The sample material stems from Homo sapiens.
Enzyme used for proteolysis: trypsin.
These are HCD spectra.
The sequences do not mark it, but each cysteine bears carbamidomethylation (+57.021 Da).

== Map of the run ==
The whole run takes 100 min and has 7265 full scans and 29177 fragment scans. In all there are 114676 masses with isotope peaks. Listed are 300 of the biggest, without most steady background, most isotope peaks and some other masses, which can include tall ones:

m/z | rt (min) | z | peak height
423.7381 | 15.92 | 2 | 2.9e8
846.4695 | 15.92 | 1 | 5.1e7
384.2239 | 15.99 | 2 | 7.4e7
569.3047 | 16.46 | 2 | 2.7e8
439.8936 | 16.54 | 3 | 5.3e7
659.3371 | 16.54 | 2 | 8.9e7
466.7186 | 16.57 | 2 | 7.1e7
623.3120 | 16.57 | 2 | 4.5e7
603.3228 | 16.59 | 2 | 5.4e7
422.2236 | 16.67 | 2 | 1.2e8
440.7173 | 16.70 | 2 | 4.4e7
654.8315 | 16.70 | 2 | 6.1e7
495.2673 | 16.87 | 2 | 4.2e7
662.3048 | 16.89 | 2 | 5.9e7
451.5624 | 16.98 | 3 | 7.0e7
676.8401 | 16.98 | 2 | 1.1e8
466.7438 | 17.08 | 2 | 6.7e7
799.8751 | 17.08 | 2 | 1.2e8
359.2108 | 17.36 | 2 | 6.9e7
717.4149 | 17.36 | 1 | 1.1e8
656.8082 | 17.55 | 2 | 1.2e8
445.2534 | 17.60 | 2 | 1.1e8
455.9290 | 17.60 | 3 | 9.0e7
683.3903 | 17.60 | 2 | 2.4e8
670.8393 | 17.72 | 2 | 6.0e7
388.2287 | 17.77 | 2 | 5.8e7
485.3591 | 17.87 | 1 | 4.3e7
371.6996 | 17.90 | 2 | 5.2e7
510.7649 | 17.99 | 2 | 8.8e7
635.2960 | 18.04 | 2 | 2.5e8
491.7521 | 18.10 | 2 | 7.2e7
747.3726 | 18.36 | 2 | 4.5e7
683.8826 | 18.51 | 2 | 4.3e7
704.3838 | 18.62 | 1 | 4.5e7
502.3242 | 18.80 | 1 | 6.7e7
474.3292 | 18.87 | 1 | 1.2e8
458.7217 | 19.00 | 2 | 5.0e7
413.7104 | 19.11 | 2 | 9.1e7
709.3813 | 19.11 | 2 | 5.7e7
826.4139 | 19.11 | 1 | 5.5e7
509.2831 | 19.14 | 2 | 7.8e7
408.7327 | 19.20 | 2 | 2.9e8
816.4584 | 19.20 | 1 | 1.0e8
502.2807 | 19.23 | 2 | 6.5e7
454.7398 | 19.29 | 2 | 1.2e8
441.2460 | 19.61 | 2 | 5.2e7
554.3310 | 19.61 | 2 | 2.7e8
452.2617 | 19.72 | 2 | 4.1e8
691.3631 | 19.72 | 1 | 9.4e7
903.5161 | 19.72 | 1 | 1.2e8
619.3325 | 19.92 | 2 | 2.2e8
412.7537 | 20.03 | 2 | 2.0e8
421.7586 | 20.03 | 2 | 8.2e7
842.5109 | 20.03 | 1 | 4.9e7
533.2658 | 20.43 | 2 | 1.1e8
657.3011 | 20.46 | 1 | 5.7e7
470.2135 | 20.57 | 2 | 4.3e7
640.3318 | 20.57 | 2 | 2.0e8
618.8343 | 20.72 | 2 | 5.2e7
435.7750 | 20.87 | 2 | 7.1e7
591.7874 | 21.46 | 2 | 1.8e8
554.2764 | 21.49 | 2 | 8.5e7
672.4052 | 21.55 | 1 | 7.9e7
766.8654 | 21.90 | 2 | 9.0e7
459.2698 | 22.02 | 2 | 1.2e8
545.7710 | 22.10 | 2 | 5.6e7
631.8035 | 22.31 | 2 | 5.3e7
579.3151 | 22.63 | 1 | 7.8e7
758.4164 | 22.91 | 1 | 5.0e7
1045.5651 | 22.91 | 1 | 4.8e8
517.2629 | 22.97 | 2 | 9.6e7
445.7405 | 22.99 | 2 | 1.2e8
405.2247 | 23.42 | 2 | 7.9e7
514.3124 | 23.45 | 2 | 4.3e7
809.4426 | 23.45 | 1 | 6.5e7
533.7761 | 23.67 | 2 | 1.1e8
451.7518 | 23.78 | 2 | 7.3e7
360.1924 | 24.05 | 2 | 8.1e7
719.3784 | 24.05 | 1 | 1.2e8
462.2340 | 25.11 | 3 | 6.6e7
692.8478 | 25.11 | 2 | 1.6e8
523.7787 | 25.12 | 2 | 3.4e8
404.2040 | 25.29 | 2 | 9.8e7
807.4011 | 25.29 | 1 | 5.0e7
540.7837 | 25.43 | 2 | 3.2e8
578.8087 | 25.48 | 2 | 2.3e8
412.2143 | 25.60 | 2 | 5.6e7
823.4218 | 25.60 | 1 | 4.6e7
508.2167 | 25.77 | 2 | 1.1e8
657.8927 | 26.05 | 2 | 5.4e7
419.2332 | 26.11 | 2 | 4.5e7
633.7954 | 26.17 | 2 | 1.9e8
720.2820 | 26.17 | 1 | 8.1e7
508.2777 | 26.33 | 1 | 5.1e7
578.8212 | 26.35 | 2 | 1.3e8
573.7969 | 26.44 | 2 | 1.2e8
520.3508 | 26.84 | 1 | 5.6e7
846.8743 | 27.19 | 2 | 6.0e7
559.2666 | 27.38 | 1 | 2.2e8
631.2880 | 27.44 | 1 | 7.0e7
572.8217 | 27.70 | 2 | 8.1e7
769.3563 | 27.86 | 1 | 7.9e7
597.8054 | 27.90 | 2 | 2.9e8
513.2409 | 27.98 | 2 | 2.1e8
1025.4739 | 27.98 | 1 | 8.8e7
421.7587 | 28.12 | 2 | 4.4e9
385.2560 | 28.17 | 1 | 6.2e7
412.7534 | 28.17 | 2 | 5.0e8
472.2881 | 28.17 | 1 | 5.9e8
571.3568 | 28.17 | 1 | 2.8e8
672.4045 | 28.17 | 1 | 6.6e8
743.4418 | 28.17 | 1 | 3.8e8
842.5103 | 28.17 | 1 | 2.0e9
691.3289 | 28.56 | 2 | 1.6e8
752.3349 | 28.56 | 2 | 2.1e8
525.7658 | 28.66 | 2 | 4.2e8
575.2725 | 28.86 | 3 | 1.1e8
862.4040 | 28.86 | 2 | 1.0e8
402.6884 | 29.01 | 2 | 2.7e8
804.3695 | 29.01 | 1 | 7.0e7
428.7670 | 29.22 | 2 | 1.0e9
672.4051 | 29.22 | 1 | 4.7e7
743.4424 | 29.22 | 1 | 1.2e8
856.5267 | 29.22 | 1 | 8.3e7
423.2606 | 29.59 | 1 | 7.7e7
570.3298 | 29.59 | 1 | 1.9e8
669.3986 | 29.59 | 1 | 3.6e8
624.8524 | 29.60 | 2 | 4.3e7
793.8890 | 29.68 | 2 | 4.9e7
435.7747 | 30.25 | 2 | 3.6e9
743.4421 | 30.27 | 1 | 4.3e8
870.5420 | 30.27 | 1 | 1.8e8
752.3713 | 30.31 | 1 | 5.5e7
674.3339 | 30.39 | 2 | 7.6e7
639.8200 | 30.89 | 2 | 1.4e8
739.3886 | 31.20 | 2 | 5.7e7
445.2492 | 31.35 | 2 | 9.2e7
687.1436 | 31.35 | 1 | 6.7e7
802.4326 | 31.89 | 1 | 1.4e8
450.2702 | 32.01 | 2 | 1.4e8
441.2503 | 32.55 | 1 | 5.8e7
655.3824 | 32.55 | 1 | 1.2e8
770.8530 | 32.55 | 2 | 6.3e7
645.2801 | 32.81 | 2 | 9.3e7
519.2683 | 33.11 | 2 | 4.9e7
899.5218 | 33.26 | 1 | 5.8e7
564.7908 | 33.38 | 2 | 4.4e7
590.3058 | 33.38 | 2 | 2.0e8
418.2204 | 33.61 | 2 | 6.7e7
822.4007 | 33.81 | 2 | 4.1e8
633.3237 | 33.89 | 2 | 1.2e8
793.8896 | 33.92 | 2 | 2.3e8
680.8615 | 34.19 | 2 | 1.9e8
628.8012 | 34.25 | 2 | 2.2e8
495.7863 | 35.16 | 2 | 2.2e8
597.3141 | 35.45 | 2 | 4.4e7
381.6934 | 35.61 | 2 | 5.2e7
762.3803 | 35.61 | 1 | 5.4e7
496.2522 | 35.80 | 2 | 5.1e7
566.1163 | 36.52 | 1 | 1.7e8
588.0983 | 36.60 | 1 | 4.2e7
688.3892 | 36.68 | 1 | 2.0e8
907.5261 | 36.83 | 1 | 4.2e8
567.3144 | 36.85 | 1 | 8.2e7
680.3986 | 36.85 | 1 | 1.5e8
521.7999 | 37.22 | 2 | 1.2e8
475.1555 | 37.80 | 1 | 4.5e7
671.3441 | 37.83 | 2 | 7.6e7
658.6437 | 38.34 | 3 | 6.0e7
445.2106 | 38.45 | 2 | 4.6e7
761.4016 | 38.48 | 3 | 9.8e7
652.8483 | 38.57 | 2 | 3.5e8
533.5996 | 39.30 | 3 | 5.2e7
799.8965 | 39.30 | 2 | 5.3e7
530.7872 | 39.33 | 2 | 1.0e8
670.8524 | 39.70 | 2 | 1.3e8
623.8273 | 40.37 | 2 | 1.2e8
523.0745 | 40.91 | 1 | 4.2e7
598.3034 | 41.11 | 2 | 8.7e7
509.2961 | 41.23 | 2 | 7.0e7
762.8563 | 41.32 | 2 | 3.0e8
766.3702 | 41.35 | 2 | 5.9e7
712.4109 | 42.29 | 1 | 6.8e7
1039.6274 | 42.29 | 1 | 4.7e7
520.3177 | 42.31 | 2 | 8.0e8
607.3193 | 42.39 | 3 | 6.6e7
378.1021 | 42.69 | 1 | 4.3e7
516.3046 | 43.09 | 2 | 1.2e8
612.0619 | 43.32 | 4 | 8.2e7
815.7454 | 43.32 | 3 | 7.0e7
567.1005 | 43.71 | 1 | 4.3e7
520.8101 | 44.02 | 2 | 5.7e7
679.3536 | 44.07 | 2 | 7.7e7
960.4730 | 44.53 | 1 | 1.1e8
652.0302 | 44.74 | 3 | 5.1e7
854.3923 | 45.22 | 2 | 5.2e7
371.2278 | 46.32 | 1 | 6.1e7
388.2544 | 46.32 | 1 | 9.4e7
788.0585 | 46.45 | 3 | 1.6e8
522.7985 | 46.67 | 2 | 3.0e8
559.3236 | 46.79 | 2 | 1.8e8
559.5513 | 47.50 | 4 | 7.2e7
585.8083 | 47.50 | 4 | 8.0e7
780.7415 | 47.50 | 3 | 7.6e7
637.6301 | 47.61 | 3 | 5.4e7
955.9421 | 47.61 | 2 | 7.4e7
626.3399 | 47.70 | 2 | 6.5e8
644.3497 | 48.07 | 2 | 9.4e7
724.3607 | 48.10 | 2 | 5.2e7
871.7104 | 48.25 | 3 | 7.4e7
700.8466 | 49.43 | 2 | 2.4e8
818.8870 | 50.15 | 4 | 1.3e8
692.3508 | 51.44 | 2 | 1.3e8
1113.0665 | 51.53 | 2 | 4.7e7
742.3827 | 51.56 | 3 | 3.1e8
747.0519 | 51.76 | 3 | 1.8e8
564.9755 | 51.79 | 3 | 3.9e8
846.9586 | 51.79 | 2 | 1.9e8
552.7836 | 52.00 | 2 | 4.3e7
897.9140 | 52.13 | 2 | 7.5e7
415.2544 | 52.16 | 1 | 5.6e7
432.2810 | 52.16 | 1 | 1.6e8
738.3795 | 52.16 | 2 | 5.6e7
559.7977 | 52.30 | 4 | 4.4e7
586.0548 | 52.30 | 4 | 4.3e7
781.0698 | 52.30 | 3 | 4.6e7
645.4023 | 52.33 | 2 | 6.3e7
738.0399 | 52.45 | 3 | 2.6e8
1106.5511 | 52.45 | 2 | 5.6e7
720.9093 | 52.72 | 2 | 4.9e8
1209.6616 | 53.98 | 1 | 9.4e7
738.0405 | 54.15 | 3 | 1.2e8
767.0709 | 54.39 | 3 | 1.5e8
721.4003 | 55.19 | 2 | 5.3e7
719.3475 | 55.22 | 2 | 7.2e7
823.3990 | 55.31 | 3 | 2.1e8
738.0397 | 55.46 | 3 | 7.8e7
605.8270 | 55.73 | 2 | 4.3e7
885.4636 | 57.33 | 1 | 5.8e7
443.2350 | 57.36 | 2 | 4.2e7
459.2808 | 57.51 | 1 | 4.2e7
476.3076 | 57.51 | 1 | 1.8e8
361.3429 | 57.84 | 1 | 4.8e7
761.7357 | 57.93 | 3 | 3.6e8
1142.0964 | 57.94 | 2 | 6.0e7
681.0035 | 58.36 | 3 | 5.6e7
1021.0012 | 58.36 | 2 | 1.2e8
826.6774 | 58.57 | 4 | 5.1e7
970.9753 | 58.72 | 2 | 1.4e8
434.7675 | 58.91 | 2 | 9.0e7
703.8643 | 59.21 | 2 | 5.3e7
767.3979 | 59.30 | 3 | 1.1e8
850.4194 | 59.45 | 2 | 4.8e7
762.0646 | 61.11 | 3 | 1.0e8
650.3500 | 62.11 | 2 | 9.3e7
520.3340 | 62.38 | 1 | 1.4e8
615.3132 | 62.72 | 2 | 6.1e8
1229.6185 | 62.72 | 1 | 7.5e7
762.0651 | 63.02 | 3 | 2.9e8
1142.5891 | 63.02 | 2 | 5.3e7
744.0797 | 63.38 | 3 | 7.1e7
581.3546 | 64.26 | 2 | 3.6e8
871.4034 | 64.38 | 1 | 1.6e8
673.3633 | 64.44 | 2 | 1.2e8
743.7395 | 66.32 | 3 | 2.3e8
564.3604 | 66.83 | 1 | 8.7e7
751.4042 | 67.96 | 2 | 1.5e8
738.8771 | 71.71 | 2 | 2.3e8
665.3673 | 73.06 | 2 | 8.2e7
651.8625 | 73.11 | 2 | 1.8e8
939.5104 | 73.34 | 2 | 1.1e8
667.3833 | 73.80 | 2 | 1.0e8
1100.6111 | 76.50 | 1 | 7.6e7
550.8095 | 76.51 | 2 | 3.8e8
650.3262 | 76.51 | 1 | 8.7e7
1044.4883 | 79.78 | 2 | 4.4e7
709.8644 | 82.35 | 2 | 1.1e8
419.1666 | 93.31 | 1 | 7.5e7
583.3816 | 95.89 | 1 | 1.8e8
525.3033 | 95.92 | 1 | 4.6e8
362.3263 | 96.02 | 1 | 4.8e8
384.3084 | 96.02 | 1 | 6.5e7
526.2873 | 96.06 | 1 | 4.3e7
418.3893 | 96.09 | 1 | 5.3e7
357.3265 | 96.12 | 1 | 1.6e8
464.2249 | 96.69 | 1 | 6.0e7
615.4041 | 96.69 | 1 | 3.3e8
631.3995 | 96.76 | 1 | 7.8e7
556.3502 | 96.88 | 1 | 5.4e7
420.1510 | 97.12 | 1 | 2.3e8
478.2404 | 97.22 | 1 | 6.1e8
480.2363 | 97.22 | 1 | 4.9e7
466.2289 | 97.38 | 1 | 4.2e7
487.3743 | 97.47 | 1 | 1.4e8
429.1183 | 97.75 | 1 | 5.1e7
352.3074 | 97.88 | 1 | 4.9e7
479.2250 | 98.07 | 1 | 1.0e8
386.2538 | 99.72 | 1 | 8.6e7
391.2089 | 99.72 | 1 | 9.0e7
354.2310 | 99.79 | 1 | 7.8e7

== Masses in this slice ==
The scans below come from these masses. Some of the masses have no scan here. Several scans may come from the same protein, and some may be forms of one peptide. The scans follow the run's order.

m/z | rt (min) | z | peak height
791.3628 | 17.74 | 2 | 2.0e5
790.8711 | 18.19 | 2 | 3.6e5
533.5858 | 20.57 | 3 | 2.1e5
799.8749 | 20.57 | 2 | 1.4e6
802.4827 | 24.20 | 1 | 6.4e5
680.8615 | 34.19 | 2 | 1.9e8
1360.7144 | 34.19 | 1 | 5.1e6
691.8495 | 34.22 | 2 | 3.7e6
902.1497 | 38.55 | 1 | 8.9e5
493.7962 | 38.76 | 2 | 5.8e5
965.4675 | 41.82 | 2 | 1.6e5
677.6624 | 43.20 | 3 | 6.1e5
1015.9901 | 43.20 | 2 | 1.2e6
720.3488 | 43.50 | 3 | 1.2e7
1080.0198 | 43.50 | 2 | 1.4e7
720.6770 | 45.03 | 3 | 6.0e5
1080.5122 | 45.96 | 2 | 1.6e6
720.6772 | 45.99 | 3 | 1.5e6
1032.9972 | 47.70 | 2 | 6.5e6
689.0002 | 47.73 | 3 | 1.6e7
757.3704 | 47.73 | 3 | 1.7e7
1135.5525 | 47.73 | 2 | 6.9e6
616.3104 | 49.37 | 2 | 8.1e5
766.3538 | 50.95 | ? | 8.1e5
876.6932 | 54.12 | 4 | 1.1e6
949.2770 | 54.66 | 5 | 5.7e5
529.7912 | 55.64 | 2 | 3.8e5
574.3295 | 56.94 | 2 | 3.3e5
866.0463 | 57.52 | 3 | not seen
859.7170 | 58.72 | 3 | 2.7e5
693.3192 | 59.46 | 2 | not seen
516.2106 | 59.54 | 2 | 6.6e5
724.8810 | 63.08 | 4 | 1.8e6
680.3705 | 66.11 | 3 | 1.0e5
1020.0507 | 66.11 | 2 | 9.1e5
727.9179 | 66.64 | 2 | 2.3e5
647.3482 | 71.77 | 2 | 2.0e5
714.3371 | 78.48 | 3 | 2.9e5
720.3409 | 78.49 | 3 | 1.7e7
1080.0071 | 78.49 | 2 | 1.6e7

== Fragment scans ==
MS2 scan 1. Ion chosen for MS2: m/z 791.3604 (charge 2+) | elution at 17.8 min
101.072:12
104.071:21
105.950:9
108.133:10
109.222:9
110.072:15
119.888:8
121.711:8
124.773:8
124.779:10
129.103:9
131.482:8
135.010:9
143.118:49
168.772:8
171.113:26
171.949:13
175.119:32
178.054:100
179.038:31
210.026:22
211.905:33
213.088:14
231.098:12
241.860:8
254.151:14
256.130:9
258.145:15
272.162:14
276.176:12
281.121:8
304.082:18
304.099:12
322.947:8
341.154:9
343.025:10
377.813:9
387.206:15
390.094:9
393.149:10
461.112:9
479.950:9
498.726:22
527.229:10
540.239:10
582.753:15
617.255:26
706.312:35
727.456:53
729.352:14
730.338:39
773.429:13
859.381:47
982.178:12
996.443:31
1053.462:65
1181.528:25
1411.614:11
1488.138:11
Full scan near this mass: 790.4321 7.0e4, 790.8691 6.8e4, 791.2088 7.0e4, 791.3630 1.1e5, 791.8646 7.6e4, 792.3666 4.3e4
What it could be:
1. AVTEQGHELSN(-17.03)EER (70%)
2. none of these (30%)
Peak labels: 101.072 = immonium Q, 110.072 = immonium H, 143.118 = a2, 171.113 = b2, 175.119 = y1, 213.088 = internal TE-H2O, 231.098 = internal TE, 254.151 = b3-H2O, 272.162 = b3, 498.726 = y8 2+, 527.229 = y9 2+, 582.753 = y10-NH3 2+, 617.255 = y5, 706.312 = y12 2+, 730.338 = y6, 859.381 = y7, 996.443 = y8, 1053.462 = y9, 1181.528 = y10, 1411.614 = y12

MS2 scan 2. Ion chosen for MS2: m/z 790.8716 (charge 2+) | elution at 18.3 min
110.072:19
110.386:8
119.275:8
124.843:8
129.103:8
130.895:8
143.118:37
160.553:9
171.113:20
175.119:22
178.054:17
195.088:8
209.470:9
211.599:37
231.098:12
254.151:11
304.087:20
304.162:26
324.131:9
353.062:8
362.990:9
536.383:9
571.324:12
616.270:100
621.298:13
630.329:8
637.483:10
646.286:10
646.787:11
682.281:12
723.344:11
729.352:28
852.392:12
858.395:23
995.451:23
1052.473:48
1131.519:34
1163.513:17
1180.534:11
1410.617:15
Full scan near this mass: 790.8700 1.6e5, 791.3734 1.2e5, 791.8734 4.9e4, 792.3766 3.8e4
What it could be:
1. AVTEQGHELS(-18.01)NEER (45%)
2. AVTEQGHELSNE(-18.01)ER (40%)
3. none of these (15%)
The doubt is over which residue is modified.
Peak labels (best match): 110.072 = immonium H, 143.118 = a2, 171.113 = b2, 175.119 = y1, 195.088 = internal GH, 231.098 = internal TE, 254.151 = b3-H2O, 304.162 = y2, 324.131 = internal GHE, 616.270 = y5, 646.286 = y11-H2O 2+, 646.787 = y11-NH3 2+, 723.344 = b7, 729.352 = y6, 852.392 = b8, 858.395 = y7, 995.451 = y8, 1052.473 = y9, 1131.519 = b11-NH3, 1163.513 = y10-NH3, 1180.534 = y10, 1410.617 = y12

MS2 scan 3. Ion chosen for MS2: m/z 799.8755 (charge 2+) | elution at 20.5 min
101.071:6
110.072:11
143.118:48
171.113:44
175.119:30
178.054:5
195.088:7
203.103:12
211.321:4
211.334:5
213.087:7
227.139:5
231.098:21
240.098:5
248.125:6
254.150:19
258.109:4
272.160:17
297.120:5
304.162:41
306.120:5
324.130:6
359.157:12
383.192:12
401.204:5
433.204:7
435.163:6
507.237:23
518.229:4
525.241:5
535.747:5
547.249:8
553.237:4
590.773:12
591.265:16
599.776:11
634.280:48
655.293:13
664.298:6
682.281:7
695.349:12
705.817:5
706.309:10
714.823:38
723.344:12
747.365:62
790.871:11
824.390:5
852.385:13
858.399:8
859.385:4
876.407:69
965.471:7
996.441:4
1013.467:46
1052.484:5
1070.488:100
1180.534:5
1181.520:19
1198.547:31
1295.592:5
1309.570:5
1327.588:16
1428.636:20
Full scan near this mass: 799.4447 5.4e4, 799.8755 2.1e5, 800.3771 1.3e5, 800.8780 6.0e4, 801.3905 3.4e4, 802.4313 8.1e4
What it could be:
1. AVTEQGHELSNEER (99%)
Peak labels: 101.071 = immonium Q, 110.072 = immonium H, 143.118 = a2, 171.113 = b2, 175.119 = y1, 195.088 = internal GH, 203.103 = internal TE-CO, 213.087 = internal TE-H2O, 231.098 = internal TE, 240.098 = internal EQ-H2O, 254.150 = b3-H2O, 258.109 = internal EQ, 272.160 = b3, 304.162 = y2, 306.120 = internal GHE-H2O, 324.130 = internal GHE, 359.157 = internal TEQ, 383.192 = b4-H2O, 401.204 = b4, 433.204 = y3, 507.237 = y8 2+, 535.747 = y9 2+, 547.249 = y4, 590.773 = y10-H2O 2+, 591.265 = y10-NH3 2+, 599.776 = y10 2+, 634.280 = y5, 655.293 = y11-H2O 2+, 664.298 = y11 2+, 695.349 = a7, 705.817 = y12-H2O 2+, 714.823 = y12 2+, 723.344 = b7, 747.365 = y6, 790.871 = precursor-H2O 2+, 824.390 = a8, 852.385 = b8, 858.399 = y7-H2O, 859.385 = y7-NH3, 876.407 = y7, 965.471 = b9, 996.441 = y8-NH3, 1013.467 = y8, 1070.488 = y9, 1180.534 = y10-H2O, 1181.520 = y10-NH3, 1198.547 = y10, 1295.592 = b12, 1309.570 = y11-H2O, 1327.588 = y11, 1428.636 = y12

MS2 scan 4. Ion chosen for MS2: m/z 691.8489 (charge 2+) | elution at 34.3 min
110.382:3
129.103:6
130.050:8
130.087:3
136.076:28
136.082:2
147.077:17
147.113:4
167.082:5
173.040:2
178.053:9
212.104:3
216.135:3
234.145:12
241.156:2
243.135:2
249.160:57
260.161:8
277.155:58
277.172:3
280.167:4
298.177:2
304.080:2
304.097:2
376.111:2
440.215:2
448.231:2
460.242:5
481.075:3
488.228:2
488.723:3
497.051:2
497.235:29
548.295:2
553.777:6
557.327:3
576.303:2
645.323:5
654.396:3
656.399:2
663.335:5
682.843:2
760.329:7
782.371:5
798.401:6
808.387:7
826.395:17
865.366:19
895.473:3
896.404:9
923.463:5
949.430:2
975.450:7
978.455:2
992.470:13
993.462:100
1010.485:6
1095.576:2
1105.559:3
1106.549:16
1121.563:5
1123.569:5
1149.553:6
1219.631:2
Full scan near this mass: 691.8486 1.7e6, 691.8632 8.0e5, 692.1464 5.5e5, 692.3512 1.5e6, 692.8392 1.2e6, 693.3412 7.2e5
What it could be: unidentified

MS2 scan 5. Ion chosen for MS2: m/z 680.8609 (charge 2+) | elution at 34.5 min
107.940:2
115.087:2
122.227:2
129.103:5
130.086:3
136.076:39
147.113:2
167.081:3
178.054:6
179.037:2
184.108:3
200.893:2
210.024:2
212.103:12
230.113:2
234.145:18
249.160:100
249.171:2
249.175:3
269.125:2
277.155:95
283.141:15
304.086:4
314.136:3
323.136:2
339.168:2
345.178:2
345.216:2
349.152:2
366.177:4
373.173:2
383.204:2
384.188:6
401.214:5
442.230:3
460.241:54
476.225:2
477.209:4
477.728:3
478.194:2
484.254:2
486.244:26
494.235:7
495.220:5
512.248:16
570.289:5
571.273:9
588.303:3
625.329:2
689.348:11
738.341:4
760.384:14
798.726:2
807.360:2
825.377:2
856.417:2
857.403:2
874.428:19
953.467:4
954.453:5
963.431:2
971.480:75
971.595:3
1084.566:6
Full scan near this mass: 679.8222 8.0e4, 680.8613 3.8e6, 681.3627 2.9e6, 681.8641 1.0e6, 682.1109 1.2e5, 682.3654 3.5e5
What it could be:
1. YLIPNATQPESK (99%)
Peak labels: 129.103 = y1-H2O, 130.086 = y1-NH3, 136.076 = immonium Y, 147.113 = y1, 184.108 = internal PN-CO, 212.103 = internal PN, 230.113 = internal TQ, 234.145 = y2, 249.160 = a2, 277.155 = b2, 283.141 = internal PNA, 314.136 = internal PES, 345.178 = y6 2+, 384.188 = internal PNAT, 442.230 = y4-H2O, 460.241 = y4, 477.728 = y9-NH3 2+, 486.244 = y9 2+, 512.248 = internal PNATQ, 570.289 = y5-H2O, 571.273 = y5-NH3, 588.303 = y5, 689.348 = y6, 760.384 = y7, 856.417 = y8-H2O, 857.403 = y8-NH3, 874.428 = y8, 953.467 = y9-H2O, 954.453 = y9-NH3, 971.480 = y9, 1084.566 = y10

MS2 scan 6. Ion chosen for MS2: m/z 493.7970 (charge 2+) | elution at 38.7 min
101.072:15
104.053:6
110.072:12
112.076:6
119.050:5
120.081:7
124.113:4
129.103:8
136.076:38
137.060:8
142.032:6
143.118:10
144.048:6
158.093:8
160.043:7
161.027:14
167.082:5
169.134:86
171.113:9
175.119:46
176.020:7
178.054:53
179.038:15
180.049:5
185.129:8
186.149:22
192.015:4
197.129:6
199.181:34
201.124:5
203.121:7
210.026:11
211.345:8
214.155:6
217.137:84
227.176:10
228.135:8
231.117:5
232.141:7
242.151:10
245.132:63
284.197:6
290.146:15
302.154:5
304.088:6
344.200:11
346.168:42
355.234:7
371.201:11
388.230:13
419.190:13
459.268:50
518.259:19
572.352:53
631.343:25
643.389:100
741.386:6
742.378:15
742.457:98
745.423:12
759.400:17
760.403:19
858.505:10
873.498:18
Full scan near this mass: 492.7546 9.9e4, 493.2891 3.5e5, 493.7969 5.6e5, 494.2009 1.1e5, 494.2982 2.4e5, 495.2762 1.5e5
What it could be:
1. LMVALAK(+27.99)GR (90%)
Peak labels: 104.053 = immonium M, 143.118 = internal VA-CO, 158.093 = y1-NH3, 171.113 = internal VA, 175.119 = y1, 185.129 = internal AL, 203.121 = internal MV-CO, 217.137 = a2, 228.135 = internal AK(+27.99), 231.117 = internal MV, 232.141 = y2, 245.132 = b2, 284.197 = internal VAL, 302.154 = internal MVA, 344.200 = b3, 355.234 = internal VALA, 371.201 = y3-NH3, 388.230 = y3, 459.268 = y4, 572.352 = y5, 643.389 = y6, 742.457 = y7, 873.498 = y8

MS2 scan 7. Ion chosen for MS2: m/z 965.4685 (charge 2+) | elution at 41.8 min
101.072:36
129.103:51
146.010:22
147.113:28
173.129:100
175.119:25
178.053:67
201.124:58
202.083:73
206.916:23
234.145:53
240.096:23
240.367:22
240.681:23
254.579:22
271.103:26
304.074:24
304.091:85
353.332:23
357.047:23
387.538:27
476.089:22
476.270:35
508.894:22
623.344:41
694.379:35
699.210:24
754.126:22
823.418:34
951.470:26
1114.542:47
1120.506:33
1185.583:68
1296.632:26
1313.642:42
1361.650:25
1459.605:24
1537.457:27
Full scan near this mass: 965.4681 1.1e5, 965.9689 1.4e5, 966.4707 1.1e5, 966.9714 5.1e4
What it could be:
1. TVSNSQQAYQEAFEISK (99%)
Peak labels: 101.072 = immonium Q, 129.103 = y1-H2O, 147.113 = y1, 173.129 = a2, 201.124 = b2, 202.083 = internal SN, 234.145 = y2, 476.270 = y4, 623.344 = y5, 694.379 = y6, 823.418 = y7, 1114.542 = y9, 1185.583 = y10, 1313.642 = y11

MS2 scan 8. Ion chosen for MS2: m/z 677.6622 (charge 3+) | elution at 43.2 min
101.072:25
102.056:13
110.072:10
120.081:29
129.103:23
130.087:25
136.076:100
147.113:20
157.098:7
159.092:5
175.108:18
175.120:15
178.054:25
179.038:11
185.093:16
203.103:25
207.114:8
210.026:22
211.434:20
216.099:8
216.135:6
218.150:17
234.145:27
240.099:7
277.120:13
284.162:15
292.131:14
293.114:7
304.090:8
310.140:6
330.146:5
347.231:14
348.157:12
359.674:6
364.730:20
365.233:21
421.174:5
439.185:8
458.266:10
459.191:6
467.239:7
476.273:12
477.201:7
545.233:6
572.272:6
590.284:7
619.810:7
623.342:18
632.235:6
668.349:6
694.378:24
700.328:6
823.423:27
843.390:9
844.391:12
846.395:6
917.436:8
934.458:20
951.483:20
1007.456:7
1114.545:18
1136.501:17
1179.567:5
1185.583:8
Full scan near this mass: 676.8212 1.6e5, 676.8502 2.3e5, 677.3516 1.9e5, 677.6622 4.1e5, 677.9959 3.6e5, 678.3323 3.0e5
Relative to scan 7, the neutral mass is about 101.04 Da heavier. The peaks in common include scan 7's y1, y2, y4, y5, y6, y7, y9 and y10.
What it could be:
1. TTVSNSQQAYQEAFEISK (99%)
Peak labels: 101.072 = immonium Q, 102.056 = immonium E, 120.081 = immonium F, 129.103 = y1-H2O, 130.087 = y1-NH3, 136.076 = immonium Y, 147.113 = y1, 175.108 = a2, 185.093 = b2-H2O, 203.103 = b2, 216.099 = internal SQ, 216.135 = y2-H2O, 234.145 = y2, 277.120 = internal FE, 284.162 = b3-H2O, 292.131 = internal YQ, 330.146 = internal EAF-H2O, 347.231 = y3, 348.157 = internal EAF, 421.174 = internal YQE, 458.266 = y4-H2O, 467.239 = y8-H2O 2+, 476.273 = y4, 477.201 = internal EAFE, 572.272 = b6-H2O, 590.284 = b6, 623.342 = y5, 694.378 = y6, 700.328 = b7-H2O, 823.423 = y7, 846.395 = b8, 917.436 = b9, 934.458 = y8-NH3, 951.483 = y8, 1114.545 = y9, 1185.583 = y10

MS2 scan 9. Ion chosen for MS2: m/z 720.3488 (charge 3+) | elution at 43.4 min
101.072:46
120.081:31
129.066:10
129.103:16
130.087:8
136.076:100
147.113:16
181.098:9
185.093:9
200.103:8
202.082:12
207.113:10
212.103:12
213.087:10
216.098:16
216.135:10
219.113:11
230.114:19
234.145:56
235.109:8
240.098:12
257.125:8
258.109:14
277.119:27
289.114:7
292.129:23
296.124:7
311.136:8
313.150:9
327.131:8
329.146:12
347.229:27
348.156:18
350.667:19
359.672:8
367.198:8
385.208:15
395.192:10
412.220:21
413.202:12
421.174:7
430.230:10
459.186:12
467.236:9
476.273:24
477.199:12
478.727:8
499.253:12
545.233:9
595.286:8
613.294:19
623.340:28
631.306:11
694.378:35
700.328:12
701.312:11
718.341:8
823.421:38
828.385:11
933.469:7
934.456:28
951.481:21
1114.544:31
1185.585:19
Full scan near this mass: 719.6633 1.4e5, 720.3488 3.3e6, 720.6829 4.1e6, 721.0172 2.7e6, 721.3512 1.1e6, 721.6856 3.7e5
Compared with scan 8, this peptide measures about 128.06 Da heavier. Shared peaks include that scan's y3, y4, y5, y6, y7, y8, y9 and y10. Shifted by that mass: that scan's b6 to 718.341 (b7 here).
What it could be:
1. QTTVSNSQQAYQEAFEISK (99%)
Peak labels: 101.072 = a1, 120.081 = immonium F, 129.103 = y1-H2O, 130.087 = y1-NH3, 136.076 = immonium Y, 147.113 = y1, 200.103 = internal QA, 202.082 = internal SN, 207.113 = internal AY-CO, 212.103 = b2-H2O, 213.087 = b2-NH3, 216.098 = internal SQ, 216.135 = y2-H2O, 219.113 = internal AF, 230.114 = b2, 234.145 = y2, 235.109 = internal AY, 240.098 = internal QE-H2O, 257.125 = internal QQ, 258.109 = internal QE, 277.119 = internal FE, 289.114 = internal SNS, 292.129 = internal YQ, 311.136 = internal QEA-H2O, 313.150 = b3-H2O, 329.146 = internal QEA, 347.229 = y3, 348.156 = internal EAF, 413.202 = b4-NH3, 421.174 = internal YQE, 430.230 = b4, 467.236 = y8-H2O 2+, 476.273 = y4, 477.199 = internal EAFE, 499.253 = b5-H2O, 613.294 = b6-H2O, 623.340 = y5, 631.306 = b6, 694.378 = y6, 700.328 = b7-H2O, 701.312 = b7-NH3, 718.341 = b7, 823.421 = y7, 828.385 = b8-H2O, 933.469 = y8-H2O, 934.456 = y8-NH3, 951.481 = y8, 1114.544 = y9, 1185.585 = y10

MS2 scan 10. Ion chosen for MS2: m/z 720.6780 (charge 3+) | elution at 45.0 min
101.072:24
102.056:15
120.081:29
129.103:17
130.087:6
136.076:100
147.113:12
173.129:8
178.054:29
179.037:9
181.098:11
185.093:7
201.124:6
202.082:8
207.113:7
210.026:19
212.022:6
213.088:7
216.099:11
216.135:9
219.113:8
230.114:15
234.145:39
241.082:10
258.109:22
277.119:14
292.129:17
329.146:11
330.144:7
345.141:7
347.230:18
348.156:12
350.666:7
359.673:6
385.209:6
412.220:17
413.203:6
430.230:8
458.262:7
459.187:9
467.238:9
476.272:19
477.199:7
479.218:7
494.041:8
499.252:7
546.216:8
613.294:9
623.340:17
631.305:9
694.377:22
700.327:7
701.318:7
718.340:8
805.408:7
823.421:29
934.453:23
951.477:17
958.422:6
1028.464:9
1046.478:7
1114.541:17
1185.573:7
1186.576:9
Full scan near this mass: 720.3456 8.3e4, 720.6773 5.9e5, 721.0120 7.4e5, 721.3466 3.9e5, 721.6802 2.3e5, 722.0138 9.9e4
Compared with scan 9, the neutral mass is about 0.99 Da heavier. The peaks in common include scan 9's y3, y4, y5, y6, y7, y8, y9 and y10.
What it could be:
1. QTTVSNSQQ(+0.98)AYQEAFEISK (50%)
2. QTTVSNSQ(+0.98)QAYQEAFEISK (45%)
The doubt is over which residue is modified.
Peak labels (best match): 101.072 = a1, 102.056 = immonium E, 120.081 = immonium F, 129.103 = y1-H2O, 130.087 = y1-NH3, 136.076 = immonium Y, 147.113 = y1, 173.129 = internal TV-CO, 201.124 = internal TV, 202.082 = internal SN, 213.088 = b2-NH3, 216.099 = internal SQ, 216.135 = y2-H2O, 219.113 = internal AF, 230.114 = b2, 234.145 = y2, 258.109 = internal QQ(+0.98), 277.119 = internal FE, 292.129 = internal YQ, 329.146 = internal QQ(+0.98)A, 330.144 = internal EAF-H2O, 345.141 = internal SQQ(+0.98), 347.230 = y3, 348.156 = internal EAF, 413.203 = b4-NH3, 430.230 = b4, 458.262 = y4-H2O, 459.187 = internal NSQQ(+0.98), 467.238 = y8-H2O 2+, 476.272 = y4, 477.199 = internal EAFE, 499.252 = b5-H2O, 613.294 = b6-H2O, 623.340 = y5, 631.305 = b6, 694.377 = y6, 700.327 = b7-H2O, 718.340 = b7, 805.408 = y7-H2O, 823.421 = y7, 934.453 = y8-NH3, 951.477 = y8, 1028.464 = b10-H2O, 1046.478 = b10, 1114.541 = y9, 1185.573 = y10, 1186.576 = y10 isotope

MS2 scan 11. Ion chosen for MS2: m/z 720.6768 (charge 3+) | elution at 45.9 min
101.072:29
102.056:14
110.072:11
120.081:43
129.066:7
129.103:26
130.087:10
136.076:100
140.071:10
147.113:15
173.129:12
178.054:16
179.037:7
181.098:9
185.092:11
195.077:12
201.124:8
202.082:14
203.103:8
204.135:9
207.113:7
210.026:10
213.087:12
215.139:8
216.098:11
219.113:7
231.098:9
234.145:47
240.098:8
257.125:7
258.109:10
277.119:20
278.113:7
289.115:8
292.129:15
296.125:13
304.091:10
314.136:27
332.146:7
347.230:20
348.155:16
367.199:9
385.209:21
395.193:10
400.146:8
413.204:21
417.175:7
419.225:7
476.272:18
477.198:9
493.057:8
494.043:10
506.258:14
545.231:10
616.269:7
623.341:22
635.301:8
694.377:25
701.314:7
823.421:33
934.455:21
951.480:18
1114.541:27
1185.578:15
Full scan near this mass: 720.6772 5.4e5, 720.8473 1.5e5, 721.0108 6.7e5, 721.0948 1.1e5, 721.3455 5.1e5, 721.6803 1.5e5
Against scan 9, the neutral mass is about 0.98 Da heavier. Shared peaks include that scan's y3, y4, y5, y6, y7, y8, y9 and y10. Shifted by that mass: scan 9's b2 to 231.098.
What it could be:
1. Q(+0.98)TTVSNSQQAYQEAFEISK (98%)
Peak labels: 101.072 = immonium Q, 102.056 = a1, 120.081 = immonium F, 129.103 = y1-H2O, 130.087 = y1-NH3, 136.076 = immonium Y, 147.113 = y1, 173.129 = internal TV-CO, 201.124 = internal TV, 202.082 = internal SN, 203.103 = a2, 213.087 = b2-H2O, 216.098 = internal SQ, 219.113 = internal AF, 231.098 = b2, 234.145 = y2, 240.098 = internal QE-H2O, 257.125 = internal QQ, 258.109 = internal QE, 277.119 = internal FE, 289.115 = internal SNS, 292.129 = internal YQ, 314.136 = b3-H2O, 332.146 = b3, 347.230 = y3, 348.155 = internal EAF, 413.204 = b4-H2O, 417.175 = internal SNSQ, 476.272 = y4, 477.198 = internal EAFE, 623.341 = y5, 694.377 = y6, 701.314 = b7-H2O, 823.421 = y7, 934.455 = y8-NH3, 951.480 = y8, 1114.541 = y9, 1185.578 = y10

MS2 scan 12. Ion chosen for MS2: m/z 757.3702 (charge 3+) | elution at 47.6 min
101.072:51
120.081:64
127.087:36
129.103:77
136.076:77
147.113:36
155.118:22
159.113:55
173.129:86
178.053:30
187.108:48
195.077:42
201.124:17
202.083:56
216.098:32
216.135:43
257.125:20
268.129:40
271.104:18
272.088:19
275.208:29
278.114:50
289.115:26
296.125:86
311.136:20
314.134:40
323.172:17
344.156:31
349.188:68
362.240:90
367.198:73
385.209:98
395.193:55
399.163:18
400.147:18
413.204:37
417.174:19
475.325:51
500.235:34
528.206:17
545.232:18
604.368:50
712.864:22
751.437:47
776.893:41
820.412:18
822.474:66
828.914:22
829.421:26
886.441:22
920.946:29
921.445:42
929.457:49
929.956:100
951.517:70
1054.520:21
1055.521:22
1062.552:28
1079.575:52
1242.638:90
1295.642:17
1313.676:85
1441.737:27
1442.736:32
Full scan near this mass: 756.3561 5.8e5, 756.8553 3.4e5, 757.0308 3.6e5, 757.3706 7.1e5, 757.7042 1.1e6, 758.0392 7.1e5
What it could be:
1. (-17.03)-QTTVSNSQQAYQEAFEISKK (99%)
Peak labels: 101.072 = immonium Q, 120.081 = immonium F, 129.103 = y1-H2O, 136.076 = immonium Y, 147.113 = y1, 159.113 = internal VS-CO, 173.129 = internal TV-CO, 187.108 = internal VS, 195.077 = b2-H2O, 201.124 = internal TV, 202.083 = internal SN, 216.098 = internal SQ, 216.135 = internal SK, 257.125 = internal QQ, 271.104 = internal SNS-H2O, 275.208 = y2, 289.115 = internal SNS, 296.125 = b3-H2O, 314.134 = b3, 344.156 = internal SQQ, 362.240 = y3, 385.209 = a4, 395.193 = b4-H2O, 413.204 = b4, 417.174 = internal SNSQ, 475.325 = y4, 500.235 = b5, 604.368 = y5, 712.864 = y12-NH3 2+, 751.437 = y6, 776.893 = y13-NH3 2+, 822.474 = y7, 828.914 = y14 2+, 829.421 = y14 2+ isotope, 920.946 = y16-NH3 2+, 921.445 = y16-NH3 2+ isotope, 929.457 = y16 2+, 929.956 = y16 2+ isotope, 951.517 = y8, 1062.552 = y9-NH3, 1079.575 = y9, 1242.638 = y10, 1313.676 = y11, 1441.737 = y12, 1442.736 = y12 isotope

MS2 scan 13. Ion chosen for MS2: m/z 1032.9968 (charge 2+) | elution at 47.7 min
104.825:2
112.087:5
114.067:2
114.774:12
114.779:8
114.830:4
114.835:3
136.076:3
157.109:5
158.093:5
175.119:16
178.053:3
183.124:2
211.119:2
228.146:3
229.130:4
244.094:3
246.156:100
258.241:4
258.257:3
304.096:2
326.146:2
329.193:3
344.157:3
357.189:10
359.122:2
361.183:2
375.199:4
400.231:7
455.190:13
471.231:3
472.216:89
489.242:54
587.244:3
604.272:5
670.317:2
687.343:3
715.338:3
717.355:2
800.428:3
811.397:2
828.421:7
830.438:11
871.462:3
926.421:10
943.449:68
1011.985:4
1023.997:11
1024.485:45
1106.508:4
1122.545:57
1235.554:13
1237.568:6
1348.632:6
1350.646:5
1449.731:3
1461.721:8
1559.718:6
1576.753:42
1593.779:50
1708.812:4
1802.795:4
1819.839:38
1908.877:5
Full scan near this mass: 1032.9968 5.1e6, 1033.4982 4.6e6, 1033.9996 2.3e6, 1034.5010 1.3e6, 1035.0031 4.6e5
What it could be:
1. RAEDGSVIDYELIDQDAR (99%)
Peak labels: 112.087 = immonium R-NH3, 136.076 = immonium Y, 157.109 = y1-H2O, 158.093 = y1-NH3, 175.119 = y1, 211.119 = b2-NH3, 228.146 = b2, 229.130 = y2-NH3, 244.094 = internal DQ, 246.156 = y2, 329.193 = a3, 344.157 = y3-NH3, 357.189 = b3, 359.122 = internal DQD, 361.183 = y3, 455.190 = b4-NH3, 471.231 = y4-H2O, 472.216 = b4, 489.242 = y4, 587.244 = y5-NH3, 604.272 = y5, 687.343 = a7, 715.338 = b7, 717.355 = y6, 800.428 = a8, 811.397 = b8-NH3, 828.421 = b8, 830.438 = y7, 926.421 = b9-NH3, 943.449 = b9, 1023.997 = precursor-H2O 2+, 1024.485 = precursor-NH3 2+, 1106.508 = b10, 1122.545 = y9, 1235.554 = b11, 1237.568 = y10, 1348.632 = b12, 1350.646 = y11, 1449.731 = y12, 1461.721 = b13, 1559.718 = b14-NH3, 1576.753 = b14, 1593.779 = y14, 1708.812 = y15, 1802.795 = b16-NH3, 1819.839 = b16, 1908.877 = y17

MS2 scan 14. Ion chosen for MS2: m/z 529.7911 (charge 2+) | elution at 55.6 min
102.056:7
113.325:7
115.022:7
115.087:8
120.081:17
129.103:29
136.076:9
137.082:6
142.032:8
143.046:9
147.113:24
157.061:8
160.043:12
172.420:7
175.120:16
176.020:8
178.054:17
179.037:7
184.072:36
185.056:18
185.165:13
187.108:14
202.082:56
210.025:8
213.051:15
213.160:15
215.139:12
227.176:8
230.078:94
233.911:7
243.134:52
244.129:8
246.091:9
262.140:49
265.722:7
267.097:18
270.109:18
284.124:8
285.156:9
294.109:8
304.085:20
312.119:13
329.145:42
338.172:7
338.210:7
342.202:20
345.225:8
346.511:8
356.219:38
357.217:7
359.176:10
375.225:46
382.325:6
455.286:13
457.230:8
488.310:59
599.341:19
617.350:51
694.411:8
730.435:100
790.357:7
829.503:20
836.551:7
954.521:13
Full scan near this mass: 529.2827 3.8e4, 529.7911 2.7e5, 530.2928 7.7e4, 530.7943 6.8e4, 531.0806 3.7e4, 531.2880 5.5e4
What it could be:
1. NDVLELLDK (99%)
Peak labels: 102.056 = immonium E, 129.103 = y1-H2O, 147.113 = y1, 185.165 = internal VL-CO, 202.082 = a2, 213.051 = b2-NH3, 213.160 = internal VL, 215.139 = internal LE-CO, 227.176 = internal LL, 230.078 = b2, 243.134 = internal LE, 244.129 = y2-H2O, 262.140 = y2, 312.119 = b3-NH3, 329.145 = b3, 338.210 = internal LEL-H2O, 342.202 = internal VLE, 356.219 = internal LEL, 357.217 = y3-H2O, 375.225 = y3, 455.286 = internal VLEL, 457.230 = internal DVLE, 488.310 = y4, 599.341 = y5-H2O, 617.350 = y5, 730.435 = y6, 829.503 = y7

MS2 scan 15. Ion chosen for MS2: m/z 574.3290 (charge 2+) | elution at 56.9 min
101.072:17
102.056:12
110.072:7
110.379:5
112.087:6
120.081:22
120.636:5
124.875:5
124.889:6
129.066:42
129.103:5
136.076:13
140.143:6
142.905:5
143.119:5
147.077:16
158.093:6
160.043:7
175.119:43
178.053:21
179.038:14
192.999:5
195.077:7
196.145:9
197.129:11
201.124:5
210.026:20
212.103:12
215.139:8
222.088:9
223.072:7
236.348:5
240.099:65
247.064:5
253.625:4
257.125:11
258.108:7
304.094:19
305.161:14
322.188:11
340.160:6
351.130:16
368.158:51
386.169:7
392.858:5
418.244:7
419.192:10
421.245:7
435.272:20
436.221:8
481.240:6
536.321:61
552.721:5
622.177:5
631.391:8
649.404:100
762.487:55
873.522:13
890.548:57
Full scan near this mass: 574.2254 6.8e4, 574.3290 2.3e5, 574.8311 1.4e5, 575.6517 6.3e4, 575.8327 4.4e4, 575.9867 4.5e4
What it could be:
1. EQQILTLFR (99%)
Peak labels: 101.072 = immonium Q, 102.056 = a1, 112.087 = immonium R-NH3, 120.081 = immonium F, 158.093 = y1-NH3, 175.119 = y1, 197.129 = internal LT-H2O, 215.139 = internal LT, 240.099 = b2-H2O, 257.125 = internal QQ, 258.108 = b2, 305.161 = y2-NH3, 322.188 = y2, 368.158 = b3-H2O, 386.169 = b3, 418.244 = y3-NH3, 435.272 = y3, 481.240 = b4-H2O, 536.321 = y4, 631.391 = y5-H2O, 649.404 = y5, 762.487 = y6, 873.522 = y7-NH3, 890.548 = y7

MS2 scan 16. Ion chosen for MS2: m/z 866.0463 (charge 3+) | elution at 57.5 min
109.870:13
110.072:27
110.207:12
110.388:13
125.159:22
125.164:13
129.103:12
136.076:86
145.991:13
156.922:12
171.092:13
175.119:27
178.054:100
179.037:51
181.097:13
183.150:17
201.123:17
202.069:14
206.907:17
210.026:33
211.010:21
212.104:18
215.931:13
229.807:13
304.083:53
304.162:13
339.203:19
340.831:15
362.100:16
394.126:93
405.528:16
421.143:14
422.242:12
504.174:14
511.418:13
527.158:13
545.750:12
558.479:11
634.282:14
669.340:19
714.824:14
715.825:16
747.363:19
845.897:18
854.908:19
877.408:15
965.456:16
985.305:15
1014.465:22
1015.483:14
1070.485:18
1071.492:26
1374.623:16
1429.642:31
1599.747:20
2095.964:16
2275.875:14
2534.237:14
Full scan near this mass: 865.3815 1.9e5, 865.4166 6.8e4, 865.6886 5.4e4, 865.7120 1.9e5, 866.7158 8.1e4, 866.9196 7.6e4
Relative to scan 3, this peptide measures about 997.38 Da heavier. The peaks in common include that scan's y1, y2, y5, y6 and y9.
What it could be:
1. YDDMAAAMKAVTEQ(+0.98)GHELSNEER (60%)
2. none of these (40%)
Peak labels: 110.072 = immonium H, 136.076 = immonium Y, 175.119 = y1, 304.162 = y2, 362.100 = internal DDM, 394.126 = b3, 634.282 = y5, 747.363 = y6, 965.456 = y17 2+, 1070.485 = y9, 1429.642 = y12, 1599.747 = y14

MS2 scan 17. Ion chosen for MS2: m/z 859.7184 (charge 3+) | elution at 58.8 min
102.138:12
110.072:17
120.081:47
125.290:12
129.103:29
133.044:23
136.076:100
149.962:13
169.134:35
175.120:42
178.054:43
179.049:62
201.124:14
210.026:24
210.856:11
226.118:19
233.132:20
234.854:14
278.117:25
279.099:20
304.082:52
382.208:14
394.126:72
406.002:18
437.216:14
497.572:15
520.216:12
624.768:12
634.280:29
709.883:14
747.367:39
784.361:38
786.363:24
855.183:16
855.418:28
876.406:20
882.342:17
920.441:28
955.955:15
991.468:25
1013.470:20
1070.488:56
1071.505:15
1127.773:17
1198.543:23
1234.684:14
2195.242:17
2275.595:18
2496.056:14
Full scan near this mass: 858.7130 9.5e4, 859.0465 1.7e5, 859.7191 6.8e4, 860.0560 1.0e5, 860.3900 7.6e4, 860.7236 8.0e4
What it could be:
1. YDDMAAAMKAVTE(-18.01)QGHELSNEER (45%)
2. YDDMAAAMKAVT(-18.01)EQGHELSNEER (40%)
3. none of these (15%)
The doubt is over which residue is modified.
Peak labels (best match): 110.072 = immonium H, 136.076 = immonium Y, 175.120 = y1, 279.099 = b2, 394.126 = b3, 437.216 = internal GHEL, 634.280 = y5, 747.367 = y6, 876.406 = y7, 920.441 = y16 2+, 955.955 = y17 2+, 991.468 = y18 2+, 1013.470 = y8, 1070.488 = y9, 1198.543 = y10

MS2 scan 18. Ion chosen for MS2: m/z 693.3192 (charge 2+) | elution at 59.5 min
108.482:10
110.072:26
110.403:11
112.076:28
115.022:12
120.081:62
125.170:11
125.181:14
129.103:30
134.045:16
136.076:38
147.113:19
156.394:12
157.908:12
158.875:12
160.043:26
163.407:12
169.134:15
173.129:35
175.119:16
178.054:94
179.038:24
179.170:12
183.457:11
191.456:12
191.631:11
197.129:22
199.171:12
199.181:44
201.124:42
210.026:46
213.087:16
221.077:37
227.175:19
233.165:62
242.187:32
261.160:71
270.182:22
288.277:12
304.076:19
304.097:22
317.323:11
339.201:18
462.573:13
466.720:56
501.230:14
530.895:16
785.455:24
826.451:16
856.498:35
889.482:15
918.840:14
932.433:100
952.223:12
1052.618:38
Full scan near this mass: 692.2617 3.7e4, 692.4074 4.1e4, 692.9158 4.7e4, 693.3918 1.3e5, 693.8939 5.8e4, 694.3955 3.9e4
What it could be: no reliable match

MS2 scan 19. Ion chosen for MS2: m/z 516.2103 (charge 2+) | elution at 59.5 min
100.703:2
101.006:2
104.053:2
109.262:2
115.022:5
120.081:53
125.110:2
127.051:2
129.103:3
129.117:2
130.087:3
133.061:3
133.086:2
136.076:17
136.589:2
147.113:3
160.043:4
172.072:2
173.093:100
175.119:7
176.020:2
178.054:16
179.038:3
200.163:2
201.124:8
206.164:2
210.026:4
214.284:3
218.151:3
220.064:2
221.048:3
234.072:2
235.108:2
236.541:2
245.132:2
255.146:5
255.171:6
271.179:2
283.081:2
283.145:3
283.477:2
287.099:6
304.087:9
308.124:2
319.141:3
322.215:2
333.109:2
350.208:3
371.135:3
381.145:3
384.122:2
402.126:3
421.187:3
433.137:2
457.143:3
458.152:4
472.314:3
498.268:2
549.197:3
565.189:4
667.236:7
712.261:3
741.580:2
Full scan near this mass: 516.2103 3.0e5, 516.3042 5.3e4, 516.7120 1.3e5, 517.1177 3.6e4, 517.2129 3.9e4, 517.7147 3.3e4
What it could be: unknown

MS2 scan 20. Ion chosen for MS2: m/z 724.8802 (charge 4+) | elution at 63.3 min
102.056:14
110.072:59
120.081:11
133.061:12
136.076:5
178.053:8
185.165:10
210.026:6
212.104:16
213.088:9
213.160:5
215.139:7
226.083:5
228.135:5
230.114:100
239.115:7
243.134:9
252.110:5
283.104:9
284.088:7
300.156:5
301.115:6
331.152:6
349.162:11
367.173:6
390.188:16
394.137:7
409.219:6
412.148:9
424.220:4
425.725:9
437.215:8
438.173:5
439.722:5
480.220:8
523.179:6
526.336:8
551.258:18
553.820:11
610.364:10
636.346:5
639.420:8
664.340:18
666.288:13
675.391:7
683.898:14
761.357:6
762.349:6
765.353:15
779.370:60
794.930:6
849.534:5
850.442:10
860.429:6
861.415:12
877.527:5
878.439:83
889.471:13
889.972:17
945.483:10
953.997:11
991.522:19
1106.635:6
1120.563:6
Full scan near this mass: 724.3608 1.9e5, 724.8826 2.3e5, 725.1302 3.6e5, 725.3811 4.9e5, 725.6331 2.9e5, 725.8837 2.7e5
What it could be:
1. TIYEQELKDLAAQVKDVSVTVGMDSR with an M+1 precursor (30%)
2. none of these (70%)
Peak labels: 102.056 = immonium E, 136.076 = immonium Y, 215.139 = b2, 765.353 = y7, 1120.563 = b9

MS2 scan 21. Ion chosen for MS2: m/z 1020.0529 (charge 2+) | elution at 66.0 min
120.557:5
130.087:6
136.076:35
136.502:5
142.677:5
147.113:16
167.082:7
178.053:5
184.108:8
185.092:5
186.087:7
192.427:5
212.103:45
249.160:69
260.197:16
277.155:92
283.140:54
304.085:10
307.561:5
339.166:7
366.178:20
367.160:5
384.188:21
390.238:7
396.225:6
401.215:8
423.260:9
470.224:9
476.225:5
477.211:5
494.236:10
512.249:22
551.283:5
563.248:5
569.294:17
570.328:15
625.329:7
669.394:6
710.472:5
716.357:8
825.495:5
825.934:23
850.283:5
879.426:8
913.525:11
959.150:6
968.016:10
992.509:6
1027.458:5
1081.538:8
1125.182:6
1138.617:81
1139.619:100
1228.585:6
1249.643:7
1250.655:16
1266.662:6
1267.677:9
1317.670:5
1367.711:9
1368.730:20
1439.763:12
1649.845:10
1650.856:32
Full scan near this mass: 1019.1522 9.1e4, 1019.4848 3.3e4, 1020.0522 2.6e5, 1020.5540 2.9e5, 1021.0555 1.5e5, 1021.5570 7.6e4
Relative to scan 5, this peptide measures about 678.38 Da heavier. Shared peaks include that scan's b2 and y1. Shifted by that mass: that scan's y4 to 1138.617 (y9 here), y5 to 1266.662 (y10 here), y6 to 1367.711 (y11 here), y9 to 1649.845 (y14 here).
What it could be:
1. YLIPNATQPESK(+27.99)VFYLK (90%)
Peak labels: 130.087 = y1-NH3, 136.076 = immonium Y, 147.113 = y1, 249.160 = a2, 260.197 = y2, 277.155 = b2, 283.140 = internal PNA, 384.188 = internal PNAT, 390.238 = b3, 396.225 = internal IPNA, 423.260 = y3, 470.224 = internal PESK(+27.99), 512.249 = internal PNATQ, 569.294 = internal PESK(+27.99)V, 570.328 = y4, 625.329 = y10-NH3 2+, 669.394 = y5, 716.357 = internal PESK(+27.99)VF, 825.495 = y6, 1138.617 = y9, 1139.619 = y9 isotope, 1249.643 = y10-NH3, 1266.662 = y10, 1367.711 = y11, 1649.845 = y14

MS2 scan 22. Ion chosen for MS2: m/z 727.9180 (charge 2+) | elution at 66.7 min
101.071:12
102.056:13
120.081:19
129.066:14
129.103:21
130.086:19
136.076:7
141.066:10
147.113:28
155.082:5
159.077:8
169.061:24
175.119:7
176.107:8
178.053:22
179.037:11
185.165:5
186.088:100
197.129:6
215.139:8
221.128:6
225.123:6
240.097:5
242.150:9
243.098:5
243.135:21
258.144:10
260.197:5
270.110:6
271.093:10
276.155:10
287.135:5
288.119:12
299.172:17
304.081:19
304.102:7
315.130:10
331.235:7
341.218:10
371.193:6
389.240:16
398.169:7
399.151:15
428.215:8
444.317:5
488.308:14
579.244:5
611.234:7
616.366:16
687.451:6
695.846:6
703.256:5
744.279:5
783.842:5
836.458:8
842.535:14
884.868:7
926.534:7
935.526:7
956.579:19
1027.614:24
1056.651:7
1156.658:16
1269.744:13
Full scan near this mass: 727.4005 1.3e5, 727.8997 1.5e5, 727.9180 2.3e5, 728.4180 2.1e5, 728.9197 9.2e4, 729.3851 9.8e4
What it could be:
1. GQLEANLLQVLEK (99%)
Peak labels: 101.071 = immonium Q, 102.056 = immonium E, 129.103 = y1-H2O, 130.086 = y1-NH3, 147.113 = y1, 169.061 = b2-NH3, 186.088 = b2, 215.139 = internal LE-CO, 225.123 = internal LE-H2O, 242.150 = internal QL, 243.135 = internal LE, 258.144 = y2-H2O, 276.155 = y2, 299.172 = b3, 315.130 = internal EAN, 341.218 = internal NLL, 371.193 = internal QLE, 389.240 = y3, 428.215 = b4, 488.308 = y4, 616.366 = y5, 842.535 = y7, 956.579 = y8, 1027.614 = y9, 1156.658 = y10, 1269.744 = y11

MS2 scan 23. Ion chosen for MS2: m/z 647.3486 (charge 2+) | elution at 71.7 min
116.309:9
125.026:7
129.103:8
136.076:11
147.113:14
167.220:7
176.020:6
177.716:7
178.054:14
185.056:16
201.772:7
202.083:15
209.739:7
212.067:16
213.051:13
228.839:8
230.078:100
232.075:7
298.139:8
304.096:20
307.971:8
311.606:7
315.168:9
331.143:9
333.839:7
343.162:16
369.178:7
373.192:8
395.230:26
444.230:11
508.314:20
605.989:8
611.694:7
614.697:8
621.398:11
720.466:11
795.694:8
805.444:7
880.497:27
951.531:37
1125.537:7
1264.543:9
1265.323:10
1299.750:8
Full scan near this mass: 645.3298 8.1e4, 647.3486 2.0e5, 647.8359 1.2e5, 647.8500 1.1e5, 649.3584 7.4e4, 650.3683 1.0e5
What it could be:
1. DNIACVILTFK (99%)
Peak labels: 129.103 = y1-H2O, 147.113 = y1, 202.083 = a2, 212.067 = b2-H2O, 213.051 = b2-NH3, 230.078 = b2, 232.075 = internal AC, 315.168 = a3, 331.143 = internal ACV, 343.162 = b3, 373.192 = internal CVI, 395.230 = y3, 444.230 = internal IACV, 508.314 = y4, 621.398 = y5, 720.466 = y6, 880.497 = y7, 951.531 = y8

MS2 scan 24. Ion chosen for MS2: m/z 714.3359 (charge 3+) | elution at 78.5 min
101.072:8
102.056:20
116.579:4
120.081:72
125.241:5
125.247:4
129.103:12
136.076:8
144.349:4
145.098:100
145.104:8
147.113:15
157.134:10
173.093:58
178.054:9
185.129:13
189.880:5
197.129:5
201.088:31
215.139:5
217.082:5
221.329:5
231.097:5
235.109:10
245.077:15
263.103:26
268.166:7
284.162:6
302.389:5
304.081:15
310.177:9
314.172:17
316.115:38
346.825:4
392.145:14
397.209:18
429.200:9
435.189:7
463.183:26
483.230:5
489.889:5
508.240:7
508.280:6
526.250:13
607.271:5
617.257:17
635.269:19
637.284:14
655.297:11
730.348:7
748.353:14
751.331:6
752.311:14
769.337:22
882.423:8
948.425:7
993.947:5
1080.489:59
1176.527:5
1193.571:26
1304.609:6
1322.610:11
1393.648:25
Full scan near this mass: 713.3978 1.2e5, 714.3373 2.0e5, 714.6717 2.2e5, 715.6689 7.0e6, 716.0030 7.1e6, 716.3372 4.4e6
What it could be:
1. TAFDEAIAELDT(-18.01)LNEESYK (55%)
2. TAFDEAIAELD(-18.01)TLNEESYK (35%)
The doubt is over which residue is modified.
Peak labels (best match): 102.056 = immonium E, 120.081 = immonium F, 129.103 = y1-H2O, 136.076 = immonium Y, 145.098 = a2, 147.113 = y1, 157.134 = internal AI-CO, 173.093 = b2, 185.129 = internal AI, 197.129 = internal T(-18.01)L, 201.088 = internal EA, 217.082 = internal ES, 235.109 = internal FD-CO, 245.077 = internal DE, 263.103 = internal FD, 310.177 = y2, 314.172 = internal EAI, 316.115 = internal DEA, 392.145 = internal FDE, 397.209 = y3, 429.200 = internal DEAI, 435.189 = b4, 463.183 = internal AFDE, 483.230 = y8 2+, 508.240 = y4-H2O, 526.250 = y4, 607.271 = a6, 617.257 = b6-H2O, 635.269 = b6, 637.284 = y5-H2O, 655.297 = y5, 730.348 = b7-H2O, 748.353 = b7, 751.331 = y6-H2O, 752.311 = y6-NH3, 769.337 = y6, 882.423 = y7, 948.425 = b9, 1080.489 = y9, 1193.571 = y10, 1304.609 = y11-H2O, 1322.610 = y11, 1393.648 = y12

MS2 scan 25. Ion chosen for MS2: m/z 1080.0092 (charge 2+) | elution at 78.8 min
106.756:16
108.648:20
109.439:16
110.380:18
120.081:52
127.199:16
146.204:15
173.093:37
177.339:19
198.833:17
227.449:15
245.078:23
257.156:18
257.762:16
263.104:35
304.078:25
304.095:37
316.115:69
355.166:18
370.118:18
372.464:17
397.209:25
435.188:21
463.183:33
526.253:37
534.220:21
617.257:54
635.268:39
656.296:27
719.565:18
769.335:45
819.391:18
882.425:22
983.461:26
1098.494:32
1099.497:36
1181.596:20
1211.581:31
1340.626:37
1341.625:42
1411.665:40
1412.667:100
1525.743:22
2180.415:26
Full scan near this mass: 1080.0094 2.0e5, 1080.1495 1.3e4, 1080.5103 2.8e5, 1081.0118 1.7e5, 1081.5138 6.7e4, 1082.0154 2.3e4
What it could be:
1. TAFDEAIAELDTLNEESYK (99%)
Peak labels: 120.081 = immonium F, 173.093 = b2, 316.115 = internal DEA, 397.209 = y3, 435.188 = b4, 463.183 = internal AFDE, 526.253 = y4, 617.257 = b6-H2O, 635.268 = b6, 769.335 = y6, 819.391 = b8, 882.425 = y7, 983.461 = y8, 1098.494 = y9, 1099.497 = y9 isotope, 1211.581 = y10, 1340.626 = y11, 1341.625 = y11 isotope, 1411.665 = y12

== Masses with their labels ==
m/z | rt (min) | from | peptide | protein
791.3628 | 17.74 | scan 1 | AVTEQGHELSN(-17.03)EER (uncertain) | YWHAB, if the peptide is right
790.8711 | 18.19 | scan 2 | AVTEQGHELS(-18.01)NEER (site uncertain) | YWHAB
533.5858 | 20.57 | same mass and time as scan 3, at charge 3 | AVTEQGHELSNEER | YWHAB
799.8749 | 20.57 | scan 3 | AVTEQGHELSNEER | YWHAB
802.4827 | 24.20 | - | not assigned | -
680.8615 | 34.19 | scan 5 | YLIPNATQPESK | YWHAB
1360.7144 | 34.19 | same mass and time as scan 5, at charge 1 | YLIPNATQPESK | YWHAB
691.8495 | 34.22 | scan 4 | not assigned | -
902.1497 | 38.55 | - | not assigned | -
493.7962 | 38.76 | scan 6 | LMVALAK(+27.99)GR | ANXA2 (or a close relative)
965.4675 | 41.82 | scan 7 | TVSNSQQAYQEAFEISK | YWHAB
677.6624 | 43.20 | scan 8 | TTVSNSQQAYQEAFEISK | YWHAB
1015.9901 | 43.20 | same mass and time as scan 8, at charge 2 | TTVSNSQQAYQEAFEISK | YWHAB
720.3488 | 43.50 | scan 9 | QTTVSNSQQAYQEAFEISK | YWHAB
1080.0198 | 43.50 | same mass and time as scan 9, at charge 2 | QTTVSNSQQAYQEAFEISK | YWHAB
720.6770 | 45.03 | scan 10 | QTTVSNSQQ(+0.98)AYQEAFEISK (site uncertain) | YWHAB
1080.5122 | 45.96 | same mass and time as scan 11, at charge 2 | Q(+0.98)TTVSNSQQAYQEAFEISK | YWHAB
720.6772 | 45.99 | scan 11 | Q(+0.98)TTVSNSQQAYQEAFEISK | YWHAB
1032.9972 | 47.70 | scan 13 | RAEDGSVIDYELIDQDAR | ANXA2
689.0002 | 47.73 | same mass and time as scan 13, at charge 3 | RAEDGSVIDYELIDQDAR | ANXA2
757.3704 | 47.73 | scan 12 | (-17.03)-QTTVSNSQQAYQEAFEISKK | YWHAB
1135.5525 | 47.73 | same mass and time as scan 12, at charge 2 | (-17.03)-QTTVSNSQQAYQEAFEISKK | YWHAB
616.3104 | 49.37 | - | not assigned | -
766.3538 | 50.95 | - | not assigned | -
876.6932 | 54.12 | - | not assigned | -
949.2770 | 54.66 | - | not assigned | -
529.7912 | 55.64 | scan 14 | NDVLELLDK | YWHAB
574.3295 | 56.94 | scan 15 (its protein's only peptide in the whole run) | EQQILTLFR | LACTB2 (rests on one peptide)
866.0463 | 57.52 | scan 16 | YDDMAAAMKAVTEQ(+0.98)GHELSNEER (uncertain) | YWHAB, if the peptide is right
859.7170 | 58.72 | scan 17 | YDDMAAAMKAVTE(-18.01)QGHELSNEER (site uncertain) | YWHAB
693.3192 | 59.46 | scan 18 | not assigned | -
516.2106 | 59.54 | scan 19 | not assigned | -
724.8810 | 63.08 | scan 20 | TIYEQELKDLAAQVKDVSVTVGMDSR with an M+1 precursor (only a guess) | KRT80 (or a close relative), a contaminant, if the peptide is right
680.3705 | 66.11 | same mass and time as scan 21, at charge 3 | YLIPNATQPESK(+27.99)VFYLK | YWHAB
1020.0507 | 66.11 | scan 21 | YLIPNATQPESK(+27.99)VFYLK | YWHAB
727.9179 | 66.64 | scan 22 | GQLEANLLQVLEK | KRT80 (or a close relative), a contaminant
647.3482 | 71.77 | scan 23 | DNIACVILTFK | G6PD
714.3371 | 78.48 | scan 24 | TAFDEAIAELDT(-18.01)LNEESYK (site uncertain) | YWHAB
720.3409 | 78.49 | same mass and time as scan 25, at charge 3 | TAFDEAIAELDTLNEESYK | YWHAB
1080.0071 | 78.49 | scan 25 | TAFDEAIAELDTLNEESYK | YWHAB

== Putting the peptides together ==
- Scans 2, 3, 5, 7, 8, 9, 10, 11, 12, 14, 17, 21, 24 and 25: 10 peptides of 14-3-3 protein beta/alpha (YWHAB, P31946). These scans cover residues 21-43, 97-122, 141-160 and 196-214 of its 246 residues. Scans 1 and 16 may belong here too.
- Scans 6 and 13: 2 peptides of Annexin A2 (ANXA2, P07355). These scans cover residues 170-196 of its 339 residues. 1 of the peptides could also come from a close relative.